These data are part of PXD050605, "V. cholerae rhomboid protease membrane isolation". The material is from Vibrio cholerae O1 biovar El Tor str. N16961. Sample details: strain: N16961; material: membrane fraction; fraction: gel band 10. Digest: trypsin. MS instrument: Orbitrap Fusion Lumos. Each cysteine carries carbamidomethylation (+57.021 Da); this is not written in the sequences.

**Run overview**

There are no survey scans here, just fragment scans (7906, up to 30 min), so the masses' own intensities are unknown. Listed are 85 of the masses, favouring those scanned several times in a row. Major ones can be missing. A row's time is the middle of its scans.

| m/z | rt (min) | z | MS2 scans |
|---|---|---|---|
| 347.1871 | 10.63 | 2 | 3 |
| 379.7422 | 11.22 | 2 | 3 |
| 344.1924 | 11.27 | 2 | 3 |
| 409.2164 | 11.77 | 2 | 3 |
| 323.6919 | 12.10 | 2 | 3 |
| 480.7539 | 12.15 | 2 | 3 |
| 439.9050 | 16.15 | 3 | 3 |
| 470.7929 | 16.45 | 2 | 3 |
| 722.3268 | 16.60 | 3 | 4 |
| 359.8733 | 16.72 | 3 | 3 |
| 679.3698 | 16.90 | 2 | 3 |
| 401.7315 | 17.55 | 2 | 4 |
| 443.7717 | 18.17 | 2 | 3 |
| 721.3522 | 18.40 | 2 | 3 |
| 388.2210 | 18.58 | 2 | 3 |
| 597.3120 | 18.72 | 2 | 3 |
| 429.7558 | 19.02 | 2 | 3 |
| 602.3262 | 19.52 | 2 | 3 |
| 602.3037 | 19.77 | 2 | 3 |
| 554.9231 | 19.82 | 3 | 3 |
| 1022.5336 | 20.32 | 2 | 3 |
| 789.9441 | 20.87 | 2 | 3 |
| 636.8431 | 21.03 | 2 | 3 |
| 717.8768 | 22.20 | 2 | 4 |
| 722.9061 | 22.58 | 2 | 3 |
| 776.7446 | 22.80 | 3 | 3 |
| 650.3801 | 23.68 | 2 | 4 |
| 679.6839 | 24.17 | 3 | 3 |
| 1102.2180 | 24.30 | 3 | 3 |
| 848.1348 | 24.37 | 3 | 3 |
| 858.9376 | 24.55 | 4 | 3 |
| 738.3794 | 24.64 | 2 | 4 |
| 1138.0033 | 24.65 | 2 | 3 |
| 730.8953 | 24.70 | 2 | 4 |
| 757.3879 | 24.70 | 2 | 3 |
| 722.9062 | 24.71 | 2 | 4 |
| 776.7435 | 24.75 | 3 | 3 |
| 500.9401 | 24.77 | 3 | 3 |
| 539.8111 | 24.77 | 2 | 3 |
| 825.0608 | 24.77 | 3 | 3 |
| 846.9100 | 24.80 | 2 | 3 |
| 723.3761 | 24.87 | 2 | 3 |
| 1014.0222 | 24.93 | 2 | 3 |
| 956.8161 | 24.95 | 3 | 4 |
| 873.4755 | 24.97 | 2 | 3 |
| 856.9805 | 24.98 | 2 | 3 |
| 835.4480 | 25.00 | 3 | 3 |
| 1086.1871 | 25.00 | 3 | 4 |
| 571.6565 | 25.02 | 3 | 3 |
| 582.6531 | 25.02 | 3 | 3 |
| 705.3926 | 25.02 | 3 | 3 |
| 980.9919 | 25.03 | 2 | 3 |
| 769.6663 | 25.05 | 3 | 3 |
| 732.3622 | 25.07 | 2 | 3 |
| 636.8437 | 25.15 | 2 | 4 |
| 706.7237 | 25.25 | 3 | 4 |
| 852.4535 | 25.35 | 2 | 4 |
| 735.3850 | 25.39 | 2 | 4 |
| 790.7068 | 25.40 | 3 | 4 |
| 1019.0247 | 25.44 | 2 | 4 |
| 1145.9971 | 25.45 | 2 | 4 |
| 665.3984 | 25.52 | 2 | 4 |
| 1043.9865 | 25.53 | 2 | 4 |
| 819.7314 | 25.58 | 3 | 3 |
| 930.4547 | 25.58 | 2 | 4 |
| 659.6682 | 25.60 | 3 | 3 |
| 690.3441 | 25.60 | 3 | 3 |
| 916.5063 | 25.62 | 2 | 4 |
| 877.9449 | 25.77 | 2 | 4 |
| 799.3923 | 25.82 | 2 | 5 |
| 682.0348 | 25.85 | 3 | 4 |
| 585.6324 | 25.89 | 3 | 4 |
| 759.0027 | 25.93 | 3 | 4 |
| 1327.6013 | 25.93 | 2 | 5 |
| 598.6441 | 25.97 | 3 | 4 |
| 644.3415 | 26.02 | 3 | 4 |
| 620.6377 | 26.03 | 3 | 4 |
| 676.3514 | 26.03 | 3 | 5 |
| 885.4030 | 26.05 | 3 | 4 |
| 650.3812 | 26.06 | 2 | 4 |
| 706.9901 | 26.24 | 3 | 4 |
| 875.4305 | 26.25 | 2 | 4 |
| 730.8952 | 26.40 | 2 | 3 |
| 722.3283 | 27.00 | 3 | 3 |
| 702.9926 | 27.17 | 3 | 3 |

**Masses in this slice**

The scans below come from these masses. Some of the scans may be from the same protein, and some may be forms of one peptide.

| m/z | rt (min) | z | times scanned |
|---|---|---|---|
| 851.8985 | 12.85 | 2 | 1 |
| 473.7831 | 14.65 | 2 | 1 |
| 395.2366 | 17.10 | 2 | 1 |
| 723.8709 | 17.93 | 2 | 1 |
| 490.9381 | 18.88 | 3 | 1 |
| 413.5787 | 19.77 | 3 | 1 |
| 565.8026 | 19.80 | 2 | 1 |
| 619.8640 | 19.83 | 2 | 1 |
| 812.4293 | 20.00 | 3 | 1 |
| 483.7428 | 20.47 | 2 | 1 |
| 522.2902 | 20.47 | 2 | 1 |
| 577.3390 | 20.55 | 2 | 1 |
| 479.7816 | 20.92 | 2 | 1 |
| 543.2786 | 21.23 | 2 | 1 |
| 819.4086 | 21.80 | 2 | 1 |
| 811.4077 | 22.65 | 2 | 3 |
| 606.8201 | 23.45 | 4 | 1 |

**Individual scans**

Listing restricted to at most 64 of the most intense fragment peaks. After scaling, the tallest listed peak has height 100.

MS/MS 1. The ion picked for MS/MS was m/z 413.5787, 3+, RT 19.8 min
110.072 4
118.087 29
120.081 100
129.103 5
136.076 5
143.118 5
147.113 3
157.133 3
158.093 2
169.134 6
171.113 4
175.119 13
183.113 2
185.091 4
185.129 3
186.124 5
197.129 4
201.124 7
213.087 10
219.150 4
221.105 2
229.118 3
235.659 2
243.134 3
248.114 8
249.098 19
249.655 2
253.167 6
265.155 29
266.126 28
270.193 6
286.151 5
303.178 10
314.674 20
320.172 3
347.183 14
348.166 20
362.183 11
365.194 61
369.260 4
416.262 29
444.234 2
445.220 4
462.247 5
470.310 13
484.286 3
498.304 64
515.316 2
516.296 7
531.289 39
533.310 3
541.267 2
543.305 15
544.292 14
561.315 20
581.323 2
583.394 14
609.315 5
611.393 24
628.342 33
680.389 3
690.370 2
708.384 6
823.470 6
Matched peaks: y1 +R 175.119, y2 +Q 303.178, y3 +I 416.262, y4 +D 531.289, y5 +P 628.342, y5^2 314.674, b2 +IR 270.193, b3 +V 369.260, b4 +E 498.304, b4^2 249.655, b5 +L 611.393, b7 +PD 823.470, y1-NH3 158.093, y2-NH3 286.151, b2-NH3 253.167, a4 470.310, a5 583.394
Top hit: IRVELPDIQR (99%)

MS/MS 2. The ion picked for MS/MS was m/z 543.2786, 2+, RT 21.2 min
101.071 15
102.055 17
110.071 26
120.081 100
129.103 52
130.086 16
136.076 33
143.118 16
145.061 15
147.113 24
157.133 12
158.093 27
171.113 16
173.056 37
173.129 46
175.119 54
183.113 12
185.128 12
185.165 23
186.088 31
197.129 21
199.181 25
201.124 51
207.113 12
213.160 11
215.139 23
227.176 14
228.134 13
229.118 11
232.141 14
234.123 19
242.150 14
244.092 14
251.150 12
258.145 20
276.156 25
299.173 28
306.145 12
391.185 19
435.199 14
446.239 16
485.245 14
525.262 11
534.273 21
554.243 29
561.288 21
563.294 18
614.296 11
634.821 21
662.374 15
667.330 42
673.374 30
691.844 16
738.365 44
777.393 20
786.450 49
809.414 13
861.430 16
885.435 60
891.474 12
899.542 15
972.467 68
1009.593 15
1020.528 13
Matched peaks: y1 +K 147.113, y2 +E 276.156, y3 +D 391.185, y4 +Y 554.243, y5 +L 667.330, y6 +A 738.365, y7 +F 885.435, y8 +S 972.467, b2 +IS 201.124, y1-H2O 129.103, y1-NH3 130.086, y2-H2O 258.145, b2-H2O 183.113, a2 173.129, precursor-H2O^2 534.273, int(SFA) 306.145, Imm-E 102.055, Imm-F 120.081, Imm-Y 136.076
Top hit: ISFALYDEK (99%)

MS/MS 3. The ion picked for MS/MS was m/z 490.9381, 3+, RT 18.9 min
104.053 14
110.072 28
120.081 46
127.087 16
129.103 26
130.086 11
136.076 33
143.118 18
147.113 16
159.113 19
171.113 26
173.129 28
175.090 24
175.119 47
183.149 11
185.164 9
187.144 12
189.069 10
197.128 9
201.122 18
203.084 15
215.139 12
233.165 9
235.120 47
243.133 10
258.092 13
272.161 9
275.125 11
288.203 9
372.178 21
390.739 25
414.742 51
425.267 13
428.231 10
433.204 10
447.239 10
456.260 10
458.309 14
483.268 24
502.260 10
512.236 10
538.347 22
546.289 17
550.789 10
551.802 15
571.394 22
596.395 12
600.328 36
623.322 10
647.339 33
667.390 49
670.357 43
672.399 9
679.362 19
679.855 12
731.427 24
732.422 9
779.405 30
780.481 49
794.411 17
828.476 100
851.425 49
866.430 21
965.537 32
Matched peaks: y1 +R 175.119, y2 +L 288.203, y4 +AV 458.309, y5 +L 571.394, y6 +C 731.427, y7 +P 828.476, y7^2 414.742, y8 +H 965.537, y8^2 483.268, y9^2 +H 551.802, y10^2 +P 600.328, y12^2 +GT 679.362, b2 +LG 171.113, b3 +T 272.161, y12-H2O^2 670.357, a2 143.118, int(PHH) 372.178, Imm-H 110.072
Top hit: LGTPHHPCLAVLR (99%)

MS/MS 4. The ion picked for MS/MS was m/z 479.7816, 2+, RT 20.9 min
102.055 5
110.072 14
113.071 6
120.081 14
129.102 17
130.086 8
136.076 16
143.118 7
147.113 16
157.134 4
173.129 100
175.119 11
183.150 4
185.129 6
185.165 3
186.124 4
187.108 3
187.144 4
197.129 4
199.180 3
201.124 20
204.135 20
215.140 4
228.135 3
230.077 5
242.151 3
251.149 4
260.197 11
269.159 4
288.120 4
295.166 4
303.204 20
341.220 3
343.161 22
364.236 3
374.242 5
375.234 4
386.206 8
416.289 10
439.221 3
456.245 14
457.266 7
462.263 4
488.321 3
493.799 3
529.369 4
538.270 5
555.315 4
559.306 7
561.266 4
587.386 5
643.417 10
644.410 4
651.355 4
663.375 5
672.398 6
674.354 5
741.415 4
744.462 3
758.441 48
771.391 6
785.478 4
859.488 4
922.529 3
Matched peaks: y1 +K 147.113, y2 +G 204.135, y3 +V 303.204, y4 +L 416.289, y5 +L 529.369, y6 +N 643.417, y7 +D 758.441, b2 +SL 201.124, y1-H2O 129.102, y1-NH3 130.086, y2-H2O 186.124, y2-NH3 187.108, y7-NH3 741.415, a2 173.129, int(NL) 228.135, int(DN) 230.077, int(NLL) 341.220, int(LDN) 343.161, int(LDNL) 456.245
Top hit: SLDNLLVGK (99%)

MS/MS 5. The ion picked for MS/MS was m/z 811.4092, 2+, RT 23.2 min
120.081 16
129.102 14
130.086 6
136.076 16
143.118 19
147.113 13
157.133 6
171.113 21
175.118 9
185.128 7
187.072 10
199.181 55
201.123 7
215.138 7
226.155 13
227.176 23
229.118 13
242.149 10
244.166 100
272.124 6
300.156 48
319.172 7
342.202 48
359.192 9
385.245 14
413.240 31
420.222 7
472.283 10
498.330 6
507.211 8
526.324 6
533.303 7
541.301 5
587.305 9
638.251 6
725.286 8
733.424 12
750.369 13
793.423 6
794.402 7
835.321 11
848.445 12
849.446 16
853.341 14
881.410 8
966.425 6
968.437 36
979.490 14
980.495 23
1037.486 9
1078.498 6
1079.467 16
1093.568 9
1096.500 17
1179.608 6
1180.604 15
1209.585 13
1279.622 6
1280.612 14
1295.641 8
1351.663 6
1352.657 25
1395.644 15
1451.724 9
Matched peaks: y1 +K 147.113, y2 +P 244.166, y3 +D 359.192, y4 +L 472.283, y5 +D 587.305, y6 +Y 750.369, y7 +M 881.410, y8 +S 968.437, y9 +Q 1096.500, y10 +L 1209.585, y11 +A 1280.612, y12 +D 1395.644, b2 +IL 227.176, b3 +D 342.202, b4 +A 413.240, b5 +L 526.324, y1-H2O 129.102, y1-NH3 130.086, y2-H2O 226.155, y9-H2O 1078.498, y9-NH3 1079.467, a2 199.181, a4 385.245, a5 498.330, int(AL-CO) 157.133, int(AL) 185.128, int(DA) 187.072, int(LD-CO) 201.123, int(LD) 229.118, int(LQ) 242.149, int(LDA) 300.156, int(YDLD) 507.211, Imm-Y 136.076
Top hit: ILDALQSMYDLDPK (99%)

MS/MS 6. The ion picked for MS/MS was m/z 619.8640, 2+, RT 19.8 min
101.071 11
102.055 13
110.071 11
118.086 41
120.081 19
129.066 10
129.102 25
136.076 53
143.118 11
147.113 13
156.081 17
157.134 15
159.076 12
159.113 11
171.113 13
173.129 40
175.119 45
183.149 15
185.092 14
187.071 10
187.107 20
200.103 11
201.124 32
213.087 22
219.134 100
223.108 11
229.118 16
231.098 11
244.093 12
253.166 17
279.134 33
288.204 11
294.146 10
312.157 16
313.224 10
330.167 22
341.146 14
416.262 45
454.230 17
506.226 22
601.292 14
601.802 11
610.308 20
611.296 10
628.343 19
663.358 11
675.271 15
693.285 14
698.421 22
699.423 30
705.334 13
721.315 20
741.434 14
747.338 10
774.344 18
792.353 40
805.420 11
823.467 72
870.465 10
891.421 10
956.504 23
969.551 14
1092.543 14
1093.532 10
Same neutral mass as scan 1, in a different charge state and at about the same time. The peaks in common include that scan's b7, y1, y3 and y5.
Matched peaks: y1 +R 175.119, y3 +IQ 416.262, y5 +PD 628.343, y6 +L 741.434, y7 +E 870.465, b7 823.467, b2-NH3 253.166, Imm-Q 101.071, Imm-E 102.055
Top hit: IRVELPDIQR (99%)

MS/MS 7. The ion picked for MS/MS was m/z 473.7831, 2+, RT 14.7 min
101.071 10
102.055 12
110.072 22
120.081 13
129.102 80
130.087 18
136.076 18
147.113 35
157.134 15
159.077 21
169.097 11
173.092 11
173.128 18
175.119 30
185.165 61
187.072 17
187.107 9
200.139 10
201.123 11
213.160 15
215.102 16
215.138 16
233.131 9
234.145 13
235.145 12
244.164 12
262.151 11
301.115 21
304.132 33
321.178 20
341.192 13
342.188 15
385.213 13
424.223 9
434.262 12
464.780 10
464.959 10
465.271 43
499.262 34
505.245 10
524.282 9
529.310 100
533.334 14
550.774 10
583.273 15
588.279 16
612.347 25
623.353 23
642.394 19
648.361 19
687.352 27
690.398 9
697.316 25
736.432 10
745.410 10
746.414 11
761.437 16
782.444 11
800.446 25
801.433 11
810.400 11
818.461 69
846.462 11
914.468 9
Matched peaks: y1 +K 147.113, y2 +S 234.145, y3 +S 321.178, y4 +L 434.262, y5 +V 533.334, y6 +D 648.361, y7 +I 761.437, y8 +G 818.461, b8 800.446, y1-H2O 129.102, y1-NH3 130.087, y8-NH3 801.433, b2-NH3 169.097, b8-H2O 782.444, precursor-H2O^2 464.780, precursor-NH3^2 465.271
Top hit: KGIDVLSSK (99%)

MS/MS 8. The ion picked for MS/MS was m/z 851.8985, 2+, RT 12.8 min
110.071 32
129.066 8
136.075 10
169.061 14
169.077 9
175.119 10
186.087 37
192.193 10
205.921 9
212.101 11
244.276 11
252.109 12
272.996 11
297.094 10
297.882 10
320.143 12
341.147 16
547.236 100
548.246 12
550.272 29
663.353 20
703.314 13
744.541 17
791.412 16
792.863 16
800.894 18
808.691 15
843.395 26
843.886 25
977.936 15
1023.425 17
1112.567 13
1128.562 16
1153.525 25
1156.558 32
Matched peaks: y6 547.236, y11 1153.525, b2 +GQ 186.087, b5 +INH 550.272, b6 +L 663.353, b7 +Q 791.412, b10 +NNH 1156.558, b2-NH3 169.061, a10 1128.562, int(PGG) 212.101, int(NH) 252.109, int(PGGE) 341.147, Imm-H 110.071
Top hit: GQINHLQNNHPGGEST (90%)

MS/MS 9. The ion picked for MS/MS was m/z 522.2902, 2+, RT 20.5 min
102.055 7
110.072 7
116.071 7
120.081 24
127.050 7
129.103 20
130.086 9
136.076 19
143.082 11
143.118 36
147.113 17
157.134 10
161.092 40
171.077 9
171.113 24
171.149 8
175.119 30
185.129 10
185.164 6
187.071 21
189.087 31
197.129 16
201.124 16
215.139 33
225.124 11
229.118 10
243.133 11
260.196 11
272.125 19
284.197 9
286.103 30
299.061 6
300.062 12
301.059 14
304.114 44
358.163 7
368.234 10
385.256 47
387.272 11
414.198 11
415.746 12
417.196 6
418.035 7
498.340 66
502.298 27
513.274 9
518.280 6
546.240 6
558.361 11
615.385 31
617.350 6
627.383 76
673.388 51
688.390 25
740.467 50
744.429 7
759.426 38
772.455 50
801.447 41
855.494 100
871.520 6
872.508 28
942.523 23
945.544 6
Matched peaks: y1 +R 175.119, y3 +PL 385.256, y4 +L 498.340, y5 +E 627.383, y6 +L 740.467, y7 +D 855.494, y8 +S 942.523, b2 +TS 189.087, b3 +D 304.114, b4 +L 417.196, b5 +E 546.240, y3-NH3 368.234, b2-H2O 171.077, b3-H2O 286.103, a2 161.092, int(DL-CO) 201.124, int(LE-CO) 215.139, int(LE-H2O) 225.124, int(DL) 229.118, int(LE) 243.133, int(DLE) 358.163, Imm-E 102.055
Top hit: TSDLELPLR (99%)
Probably co-isolated: AVIAAVEELK, charge 2, m/z 521.81; its peaks: y1 147.113, b2 171.113, y2 260.196, b3 284.197, y4 518.280, y5 617.350, y6 688.390, y7 759.426, y8 872.508

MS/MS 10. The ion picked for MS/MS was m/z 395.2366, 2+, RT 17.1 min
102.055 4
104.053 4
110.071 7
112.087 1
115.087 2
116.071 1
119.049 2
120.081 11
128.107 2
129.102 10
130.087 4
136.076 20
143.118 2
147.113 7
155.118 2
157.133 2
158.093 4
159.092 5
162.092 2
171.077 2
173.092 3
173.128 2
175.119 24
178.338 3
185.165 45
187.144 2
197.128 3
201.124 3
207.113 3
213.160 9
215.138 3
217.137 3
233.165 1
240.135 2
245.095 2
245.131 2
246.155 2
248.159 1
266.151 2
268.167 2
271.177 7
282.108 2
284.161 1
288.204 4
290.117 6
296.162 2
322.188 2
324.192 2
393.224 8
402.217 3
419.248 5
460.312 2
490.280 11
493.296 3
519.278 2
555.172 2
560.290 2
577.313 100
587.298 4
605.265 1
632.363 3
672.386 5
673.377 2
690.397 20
Matched peaks: y1 +R 175.119, y3 +IM 419.248, y4 +A 490.280, y5 +S 577.313, b2 +IV 213.160, y1-NH3 158.093, y3-NH3 402.217, y5-NH3 560.290, a2 185.165, int(IM-CO) 217.137, int(IM) 245.131, Imm-M 104.053, Imm-R-NH3 112.087
Top hit: IVSAIMR (40%); else VISAIMR (5%); else none of these (55%)
Two adjacent residues could be the other way round.

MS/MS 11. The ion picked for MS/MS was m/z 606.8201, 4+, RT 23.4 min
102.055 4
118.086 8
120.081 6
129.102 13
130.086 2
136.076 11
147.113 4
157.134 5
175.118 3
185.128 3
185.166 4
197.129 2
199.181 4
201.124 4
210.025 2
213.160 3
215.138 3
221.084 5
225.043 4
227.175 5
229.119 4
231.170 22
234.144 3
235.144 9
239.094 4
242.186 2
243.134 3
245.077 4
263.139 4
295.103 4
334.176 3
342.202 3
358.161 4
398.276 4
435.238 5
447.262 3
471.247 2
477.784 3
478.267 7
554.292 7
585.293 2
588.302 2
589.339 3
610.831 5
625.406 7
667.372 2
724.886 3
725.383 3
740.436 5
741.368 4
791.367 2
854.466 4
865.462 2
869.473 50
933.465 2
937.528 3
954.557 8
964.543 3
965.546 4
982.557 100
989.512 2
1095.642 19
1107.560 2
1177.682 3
Matched peaks: y1 +K 147.113, y2 +S 234.144, y4 +PF 478.267, y7 +HHL 865.462, y10 +GNA 1107.560, y10^2 554.292, y11^2 +I 610.831, y12^2 +L 667.372, y13^2 +D 724.886, y18^2 989.512, b2 +YV 263.139, b3 +A 334.176, b4 +I 447.262, y1-H2O 129.102, y1-NH3 130.086, a2 235.144, Imm-E 102.055, Imm-F 120.081, Imm-Y 136.076, y13^2+i 725.383
Top hit: YVAIIDATEDLIGNAHHLPFSK (99%)

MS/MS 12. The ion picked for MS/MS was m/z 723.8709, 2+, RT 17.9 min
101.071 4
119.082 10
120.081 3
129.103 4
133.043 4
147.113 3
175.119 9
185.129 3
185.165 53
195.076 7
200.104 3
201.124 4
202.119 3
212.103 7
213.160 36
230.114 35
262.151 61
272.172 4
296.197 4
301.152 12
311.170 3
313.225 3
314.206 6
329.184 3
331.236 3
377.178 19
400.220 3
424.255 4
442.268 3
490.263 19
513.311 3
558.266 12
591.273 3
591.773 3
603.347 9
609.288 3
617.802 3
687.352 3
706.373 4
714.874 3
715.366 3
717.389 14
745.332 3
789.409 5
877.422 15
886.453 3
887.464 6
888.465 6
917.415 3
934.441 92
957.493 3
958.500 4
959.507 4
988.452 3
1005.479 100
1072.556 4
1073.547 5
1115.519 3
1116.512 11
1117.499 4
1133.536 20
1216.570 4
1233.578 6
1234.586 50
Matched peaks: y1 +R 175.119, y2 +S 262.151, y3 +D 377.178, y4 +I 490.263, y5 +I 603.347, y6 +N 717.389, y7 +C 877.422, y8 +G 934.441, y9 +A 1005.479, y10 +Q 1133.536, y11 +T 1234.586, y11^2 617.802, b2 +LV 213.160, b3 +T 314.206, b4 +Q 442.268, y8-NH3 917.415, y9-NH3 988.452, y10-H2O 1115.519, y10-NH3 1116.512, y10-H2O^2 558.266, y11-H2O 1216.570, y11-NH3^2 609.288, b3-H2O 296.197, b4-H2O 424.255, a2 185.165, precursor-H2O^2 714.874, precursor-NH3^2 715.366, int(QA) 200.104, int(VT) 201.124, int(TQ-CO) 202.119, int(TQ-H2O) 212.103, int(TQ) 230.114, int(TQA) 301.152, int(VTQ-H2O) 311.170, int(VTQ) 329.184, int(VTQA) 400.220, Imm-Q 101.071, Imm-C(cam) 133.043
Top hit: LVTQAGCNIIDSR (99%)

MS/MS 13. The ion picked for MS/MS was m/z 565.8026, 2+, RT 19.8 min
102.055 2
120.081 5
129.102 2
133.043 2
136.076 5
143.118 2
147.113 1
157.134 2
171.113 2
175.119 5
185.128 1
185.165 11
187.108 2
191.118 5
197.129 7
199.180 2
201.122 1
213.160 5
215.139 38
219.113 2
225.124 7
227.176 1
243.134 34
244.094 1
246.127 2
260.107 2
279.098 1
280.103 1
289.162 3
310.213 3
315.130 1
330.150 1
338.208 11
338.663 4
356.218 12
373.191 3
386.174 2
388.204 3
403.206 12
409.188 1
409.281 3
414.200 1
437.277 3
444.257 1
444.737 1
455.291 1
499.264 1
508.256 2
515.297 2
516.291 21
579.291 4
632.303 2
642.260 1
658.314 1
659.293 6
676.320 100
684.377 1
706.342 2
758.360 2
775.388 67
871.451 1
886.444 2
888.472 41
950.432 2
Matched peaks: y1 +R 175.119, y2 +N 289.162, y3 +N 403.206, y4 +L 516.291, y5 +C 676.320, y5^2 338.663, y6 +V 775.388, y7 +L 888.472, y7^2 444.737, b2 +EL 243.134, b3 +L 356.218, b4 +V 455.291, y4-NH3 499.264, y5-NH3 659.293, y5-NH3^2 330.150, y6-NH3 758.360, y7-NH3 871.451, b2-H2O 225.124, b3-H2O 338.208, b4-H2O 437.277, a1 102.055, a2 215.139, int(LV-CO) 185.165, int(LL-CO) 199.180, int(LV) 213.160, int(LL) 227.176, int(VC) 260.107, int(LVC) 373.191, Imm-C(cam) 133.043
Top hit: ELLVCLNNR (99%)
Probably co-isolated: AFAGDAVIADNAAVM[Oxidation]SR, charge 3, m/z 565.61; its peaks: b2 219.113, y3 409.188, y4 508.256, y5 579.291, b7 632.303, y9 950.432

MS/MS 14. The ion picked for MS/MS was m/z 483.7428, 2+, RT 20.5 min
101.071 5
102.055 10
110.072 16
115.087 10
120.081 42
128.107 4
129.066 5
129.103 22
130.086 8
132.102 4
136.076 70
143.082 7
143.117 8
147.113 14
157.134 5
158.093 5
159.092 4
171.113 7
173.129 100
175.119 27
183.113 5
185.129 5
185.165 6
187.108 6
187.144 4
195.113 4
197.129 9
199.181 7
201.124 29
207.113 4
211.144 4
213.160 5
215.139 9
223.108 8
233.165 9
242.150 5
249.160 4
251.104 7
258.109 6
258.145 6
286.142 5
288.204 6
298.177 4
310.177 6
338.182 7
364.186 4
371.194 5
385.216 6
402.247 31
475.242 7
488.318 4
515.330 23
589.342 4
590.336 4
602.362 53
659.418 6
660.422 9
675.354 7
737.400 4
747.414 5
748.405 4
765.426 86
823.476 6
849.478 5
Matched peaks: y1 +R 175.119, y2 +Y 338.182, b2 +IA 185.129, b3 +G 242.150, y1-NH3 158.093, a2 157.134, Imm-Q 101.071, Imm-Y 136.076
Top hit: IAGQVCYR (25%); else none of these (75%)

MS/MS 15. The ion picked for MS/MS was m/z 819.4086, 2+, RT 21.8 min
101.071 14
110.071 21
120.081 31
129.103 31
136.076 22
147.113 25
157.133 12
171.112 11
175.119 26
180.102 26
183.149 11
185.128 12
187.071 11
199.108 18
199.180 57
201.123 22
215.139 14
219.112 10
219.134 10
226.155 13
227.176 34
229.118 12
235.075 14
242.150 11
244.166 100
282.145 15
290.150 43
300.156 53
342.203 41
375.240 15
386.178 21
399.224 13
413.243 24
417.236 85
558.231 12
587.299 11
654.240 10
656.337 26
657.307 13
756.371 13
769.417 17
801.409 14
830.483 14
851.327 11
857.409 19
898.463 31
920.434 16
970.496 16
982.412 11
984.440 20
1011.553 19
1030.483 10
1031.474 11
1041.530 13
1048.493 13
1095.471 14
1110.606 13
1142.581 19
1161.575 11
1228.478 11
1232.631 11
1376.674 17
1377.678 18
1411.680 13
Compared with scan 5, this peptide measures about 16.00 Da heavier. The peaks in common include scan 5's b2, b3, b4, y1, y2 and y5. Shifted by that mass: scan 5's y8 to 984.440.
Matched peaks: y1 +K 147.113, y2 +P 244.166, y5 +DLD 587.299, y8 +SM[Oxidation]Y 984.440, b2 +IL 227.176, b3 +D 342.203, b4 +A 413.243, y1-H2O 129.103, y2-H2O 226.155, y8-CH4SO 920.434, y9-CH4SO 1048.493, y9-NH3 1095.471, y10-CH4SO 1161.575, a2 199.180, int(LDA) 300.156, Imm-Q 101.071, Imm-Y 136.076
Top hit: ILDALQSM[Oxidation]YDLDPK (99%)

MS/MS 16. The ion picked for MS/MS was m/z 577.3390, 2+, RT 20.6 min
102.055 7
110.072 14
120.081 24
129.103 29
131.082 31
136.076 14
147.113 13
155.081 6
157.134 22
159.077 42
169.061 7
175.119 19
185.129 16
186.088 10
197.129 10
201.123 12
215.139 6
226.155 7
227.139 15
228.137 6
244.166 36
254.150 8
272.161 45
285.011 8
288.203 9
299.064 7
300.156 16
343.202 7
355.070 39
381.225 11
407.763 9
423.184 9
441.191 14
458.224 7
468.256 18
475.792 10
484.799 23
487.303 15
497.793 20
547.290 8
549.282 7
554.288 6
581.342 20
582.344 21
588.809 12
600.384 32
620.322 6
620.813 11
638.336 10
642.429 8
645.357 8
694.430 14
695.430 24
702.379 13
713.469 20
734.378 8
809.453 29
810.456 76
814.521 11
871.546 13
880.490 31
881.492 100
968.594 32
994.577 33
Matched peaks: y1 +R 175.119, y2 +L 288.203, y5 +IQL 642.429, y6 +A 713.469, y7 +T 814.521, y7^2 407.763, y8 +G 871.546, y9 +P 968.594, y9^2 484.799, b2 +GQ 186.088, y9-H2O^2 475.792, b2-NH3 169.061
Top hit: GQPGTAIQLLR (90%)
Probably co-isolated: SALADLLSHPK, charge 2, m/z 576.33; its peaks: y1 147.113, b2 159.077, y2 244.166, b3 272.161, y3 381.225, b5 458.224, y4 468.256, y5 581.342, y6 694.430, y7 809.453, y8 880.490

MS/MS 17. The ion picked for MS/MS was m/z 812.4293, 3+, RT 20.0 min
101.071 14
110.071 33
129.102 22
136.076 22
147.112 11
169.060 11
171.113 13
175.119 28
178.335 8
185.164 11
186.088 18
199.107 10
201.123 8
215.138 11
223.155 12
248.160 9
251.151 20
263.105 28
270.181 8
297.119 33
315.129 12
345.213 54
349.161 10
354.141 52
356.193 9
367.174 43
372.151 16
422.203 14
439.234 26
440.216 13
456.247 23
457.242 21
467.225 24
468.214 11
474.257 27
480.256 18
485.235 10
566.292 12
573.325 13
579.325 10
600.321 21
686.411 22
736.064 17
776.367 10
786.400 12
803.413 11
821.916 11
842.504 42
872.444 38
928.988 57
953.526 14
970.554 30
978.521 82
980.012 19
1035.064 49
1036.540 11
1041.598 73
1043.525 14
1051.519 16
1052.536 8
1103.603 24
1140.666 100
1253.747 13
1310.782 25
Matched peaks: y1 +R 175.119, y6 776.367, y9 +PGI 1043.525, y10^2 +R 600.321, y14^2 786.400, y15^2 +A 821.916, y16^2 +T 872.444, y17^2 +I 928.988, y18^2 +V 978.521, y19^2 +L 1035.064, y20^2 +H 1103.603, y20^3 736.064, b3 +TQH 367.174, b4 +L 480.256, b5 +V 579.325, b3-H2O 349.161, Imm-Q 101.071, Imm-H 110.071
Top hit: TQHLVITAVGTDRPGICNEVVR (99%)
Probably co-isolated: EGQGIVAQGVLVEPTK, charge 2, m/z 812.95; its peaks: y1 147.112, y2 248.160, b3 315.129, y3 345.213, b4 372.151, y4 474.257, b5 485.235, y5 573.325, y6 686.411, y8 842.504, y9 970.554, y10 1041.598, y11 1140.666, y12 1253.747

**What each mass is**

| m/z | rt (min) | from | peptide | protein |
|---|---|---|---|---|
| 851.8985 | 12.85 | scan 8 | GQINHLQNNHPGGEST | DNA repair protein (Q9KQT9) |
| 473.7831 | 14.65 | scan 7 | KGIDVLSSK | DNA repair protein (Q9KQT9) |
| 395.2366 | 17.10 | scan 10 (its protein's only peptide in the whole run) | IVSAIMR (only a guess) | Uncharacterized protein (A0A544BPD1), if the peptide is right (rests on one peptide) |
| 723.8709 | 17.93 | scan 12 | LVTQAGCNIIDSR | Glycine cleavage system transcriptional repressor (Q9KQ45) |
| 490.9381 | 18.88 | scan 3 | LGTPHHPCLAVLR | HD-GYP domain-containing protein (Q9KPM7) |
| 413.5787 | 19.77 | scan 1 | IRVELPDIQR | HD-GYP domain-containing protein (Q9KPM7) |
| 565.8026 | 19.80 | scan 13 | ELLVCLNNR | DNA repair protein (Q9KQT9) |
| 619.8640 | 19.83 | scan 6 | IRVELPDIQR | HD-GYP domain-containing protein (Q9KPM7) |
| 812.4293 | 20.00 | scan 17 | TQHLVITAVGTDRPGICNEVVR | Glycine cleavage system transcriptional repressor (Q9KQ45) |
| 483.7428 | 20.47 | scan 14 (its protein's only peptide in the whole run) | IAGQVCYR (only a guess) | rsmD, if the peptide is right (rests on one peptide) |
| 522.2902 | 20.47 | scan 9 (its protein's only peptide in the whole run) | TSDLELPLR | ruvC (rests on one peptide) |
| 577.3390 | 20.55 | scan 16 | GQPGTAIQLLR | DNA repair protein (Q9KQT9) |
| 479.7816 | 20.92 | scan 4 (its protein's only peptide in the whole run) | SLDNLLVGK | Flavohemoglobin expression-modulating QEGLA motif protein (Q9KKS7) (rests on one peptide) |
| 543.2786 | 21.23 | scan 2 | ISFALYDEK | HD-GYP domain-containing protein (Q9KPM7) |
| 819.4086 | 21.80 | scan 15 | ILDALQSM[Oxidation]YDLDPK | DNA repair protein (Q9KQT9) |
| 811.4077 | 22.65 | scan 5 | ILDALQSMYDLDPK | DNA repair protein (Q9KQT9) |
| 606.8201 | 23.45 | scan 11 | YVAIIDATEDLIGNAHHLPFSK | DNA repair protein (Q9KQT9) |

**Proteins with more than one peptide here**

- Scans 1, 2, 3 and 6: 3 peptides of HD-GYP domain-containing protein (VC_2340, Q9KPM7). These scans cover residues 30-48 and 270-282 of its 384 residues.
- Scans 5, 7, 8, 11, 13, 15 and 16: 6 peptides of DNA repair protein (VC_1909, Q9KQT9). These scans cover residues 49-93, 106-121 and 190-209 of its 262 residues.
- Scans 12 and 17: 2 peptides of Glycine cleavage system transcriptional repressor (VC_2159, Q9KQ45). These scans cover residues 2-36 of its 180 residues.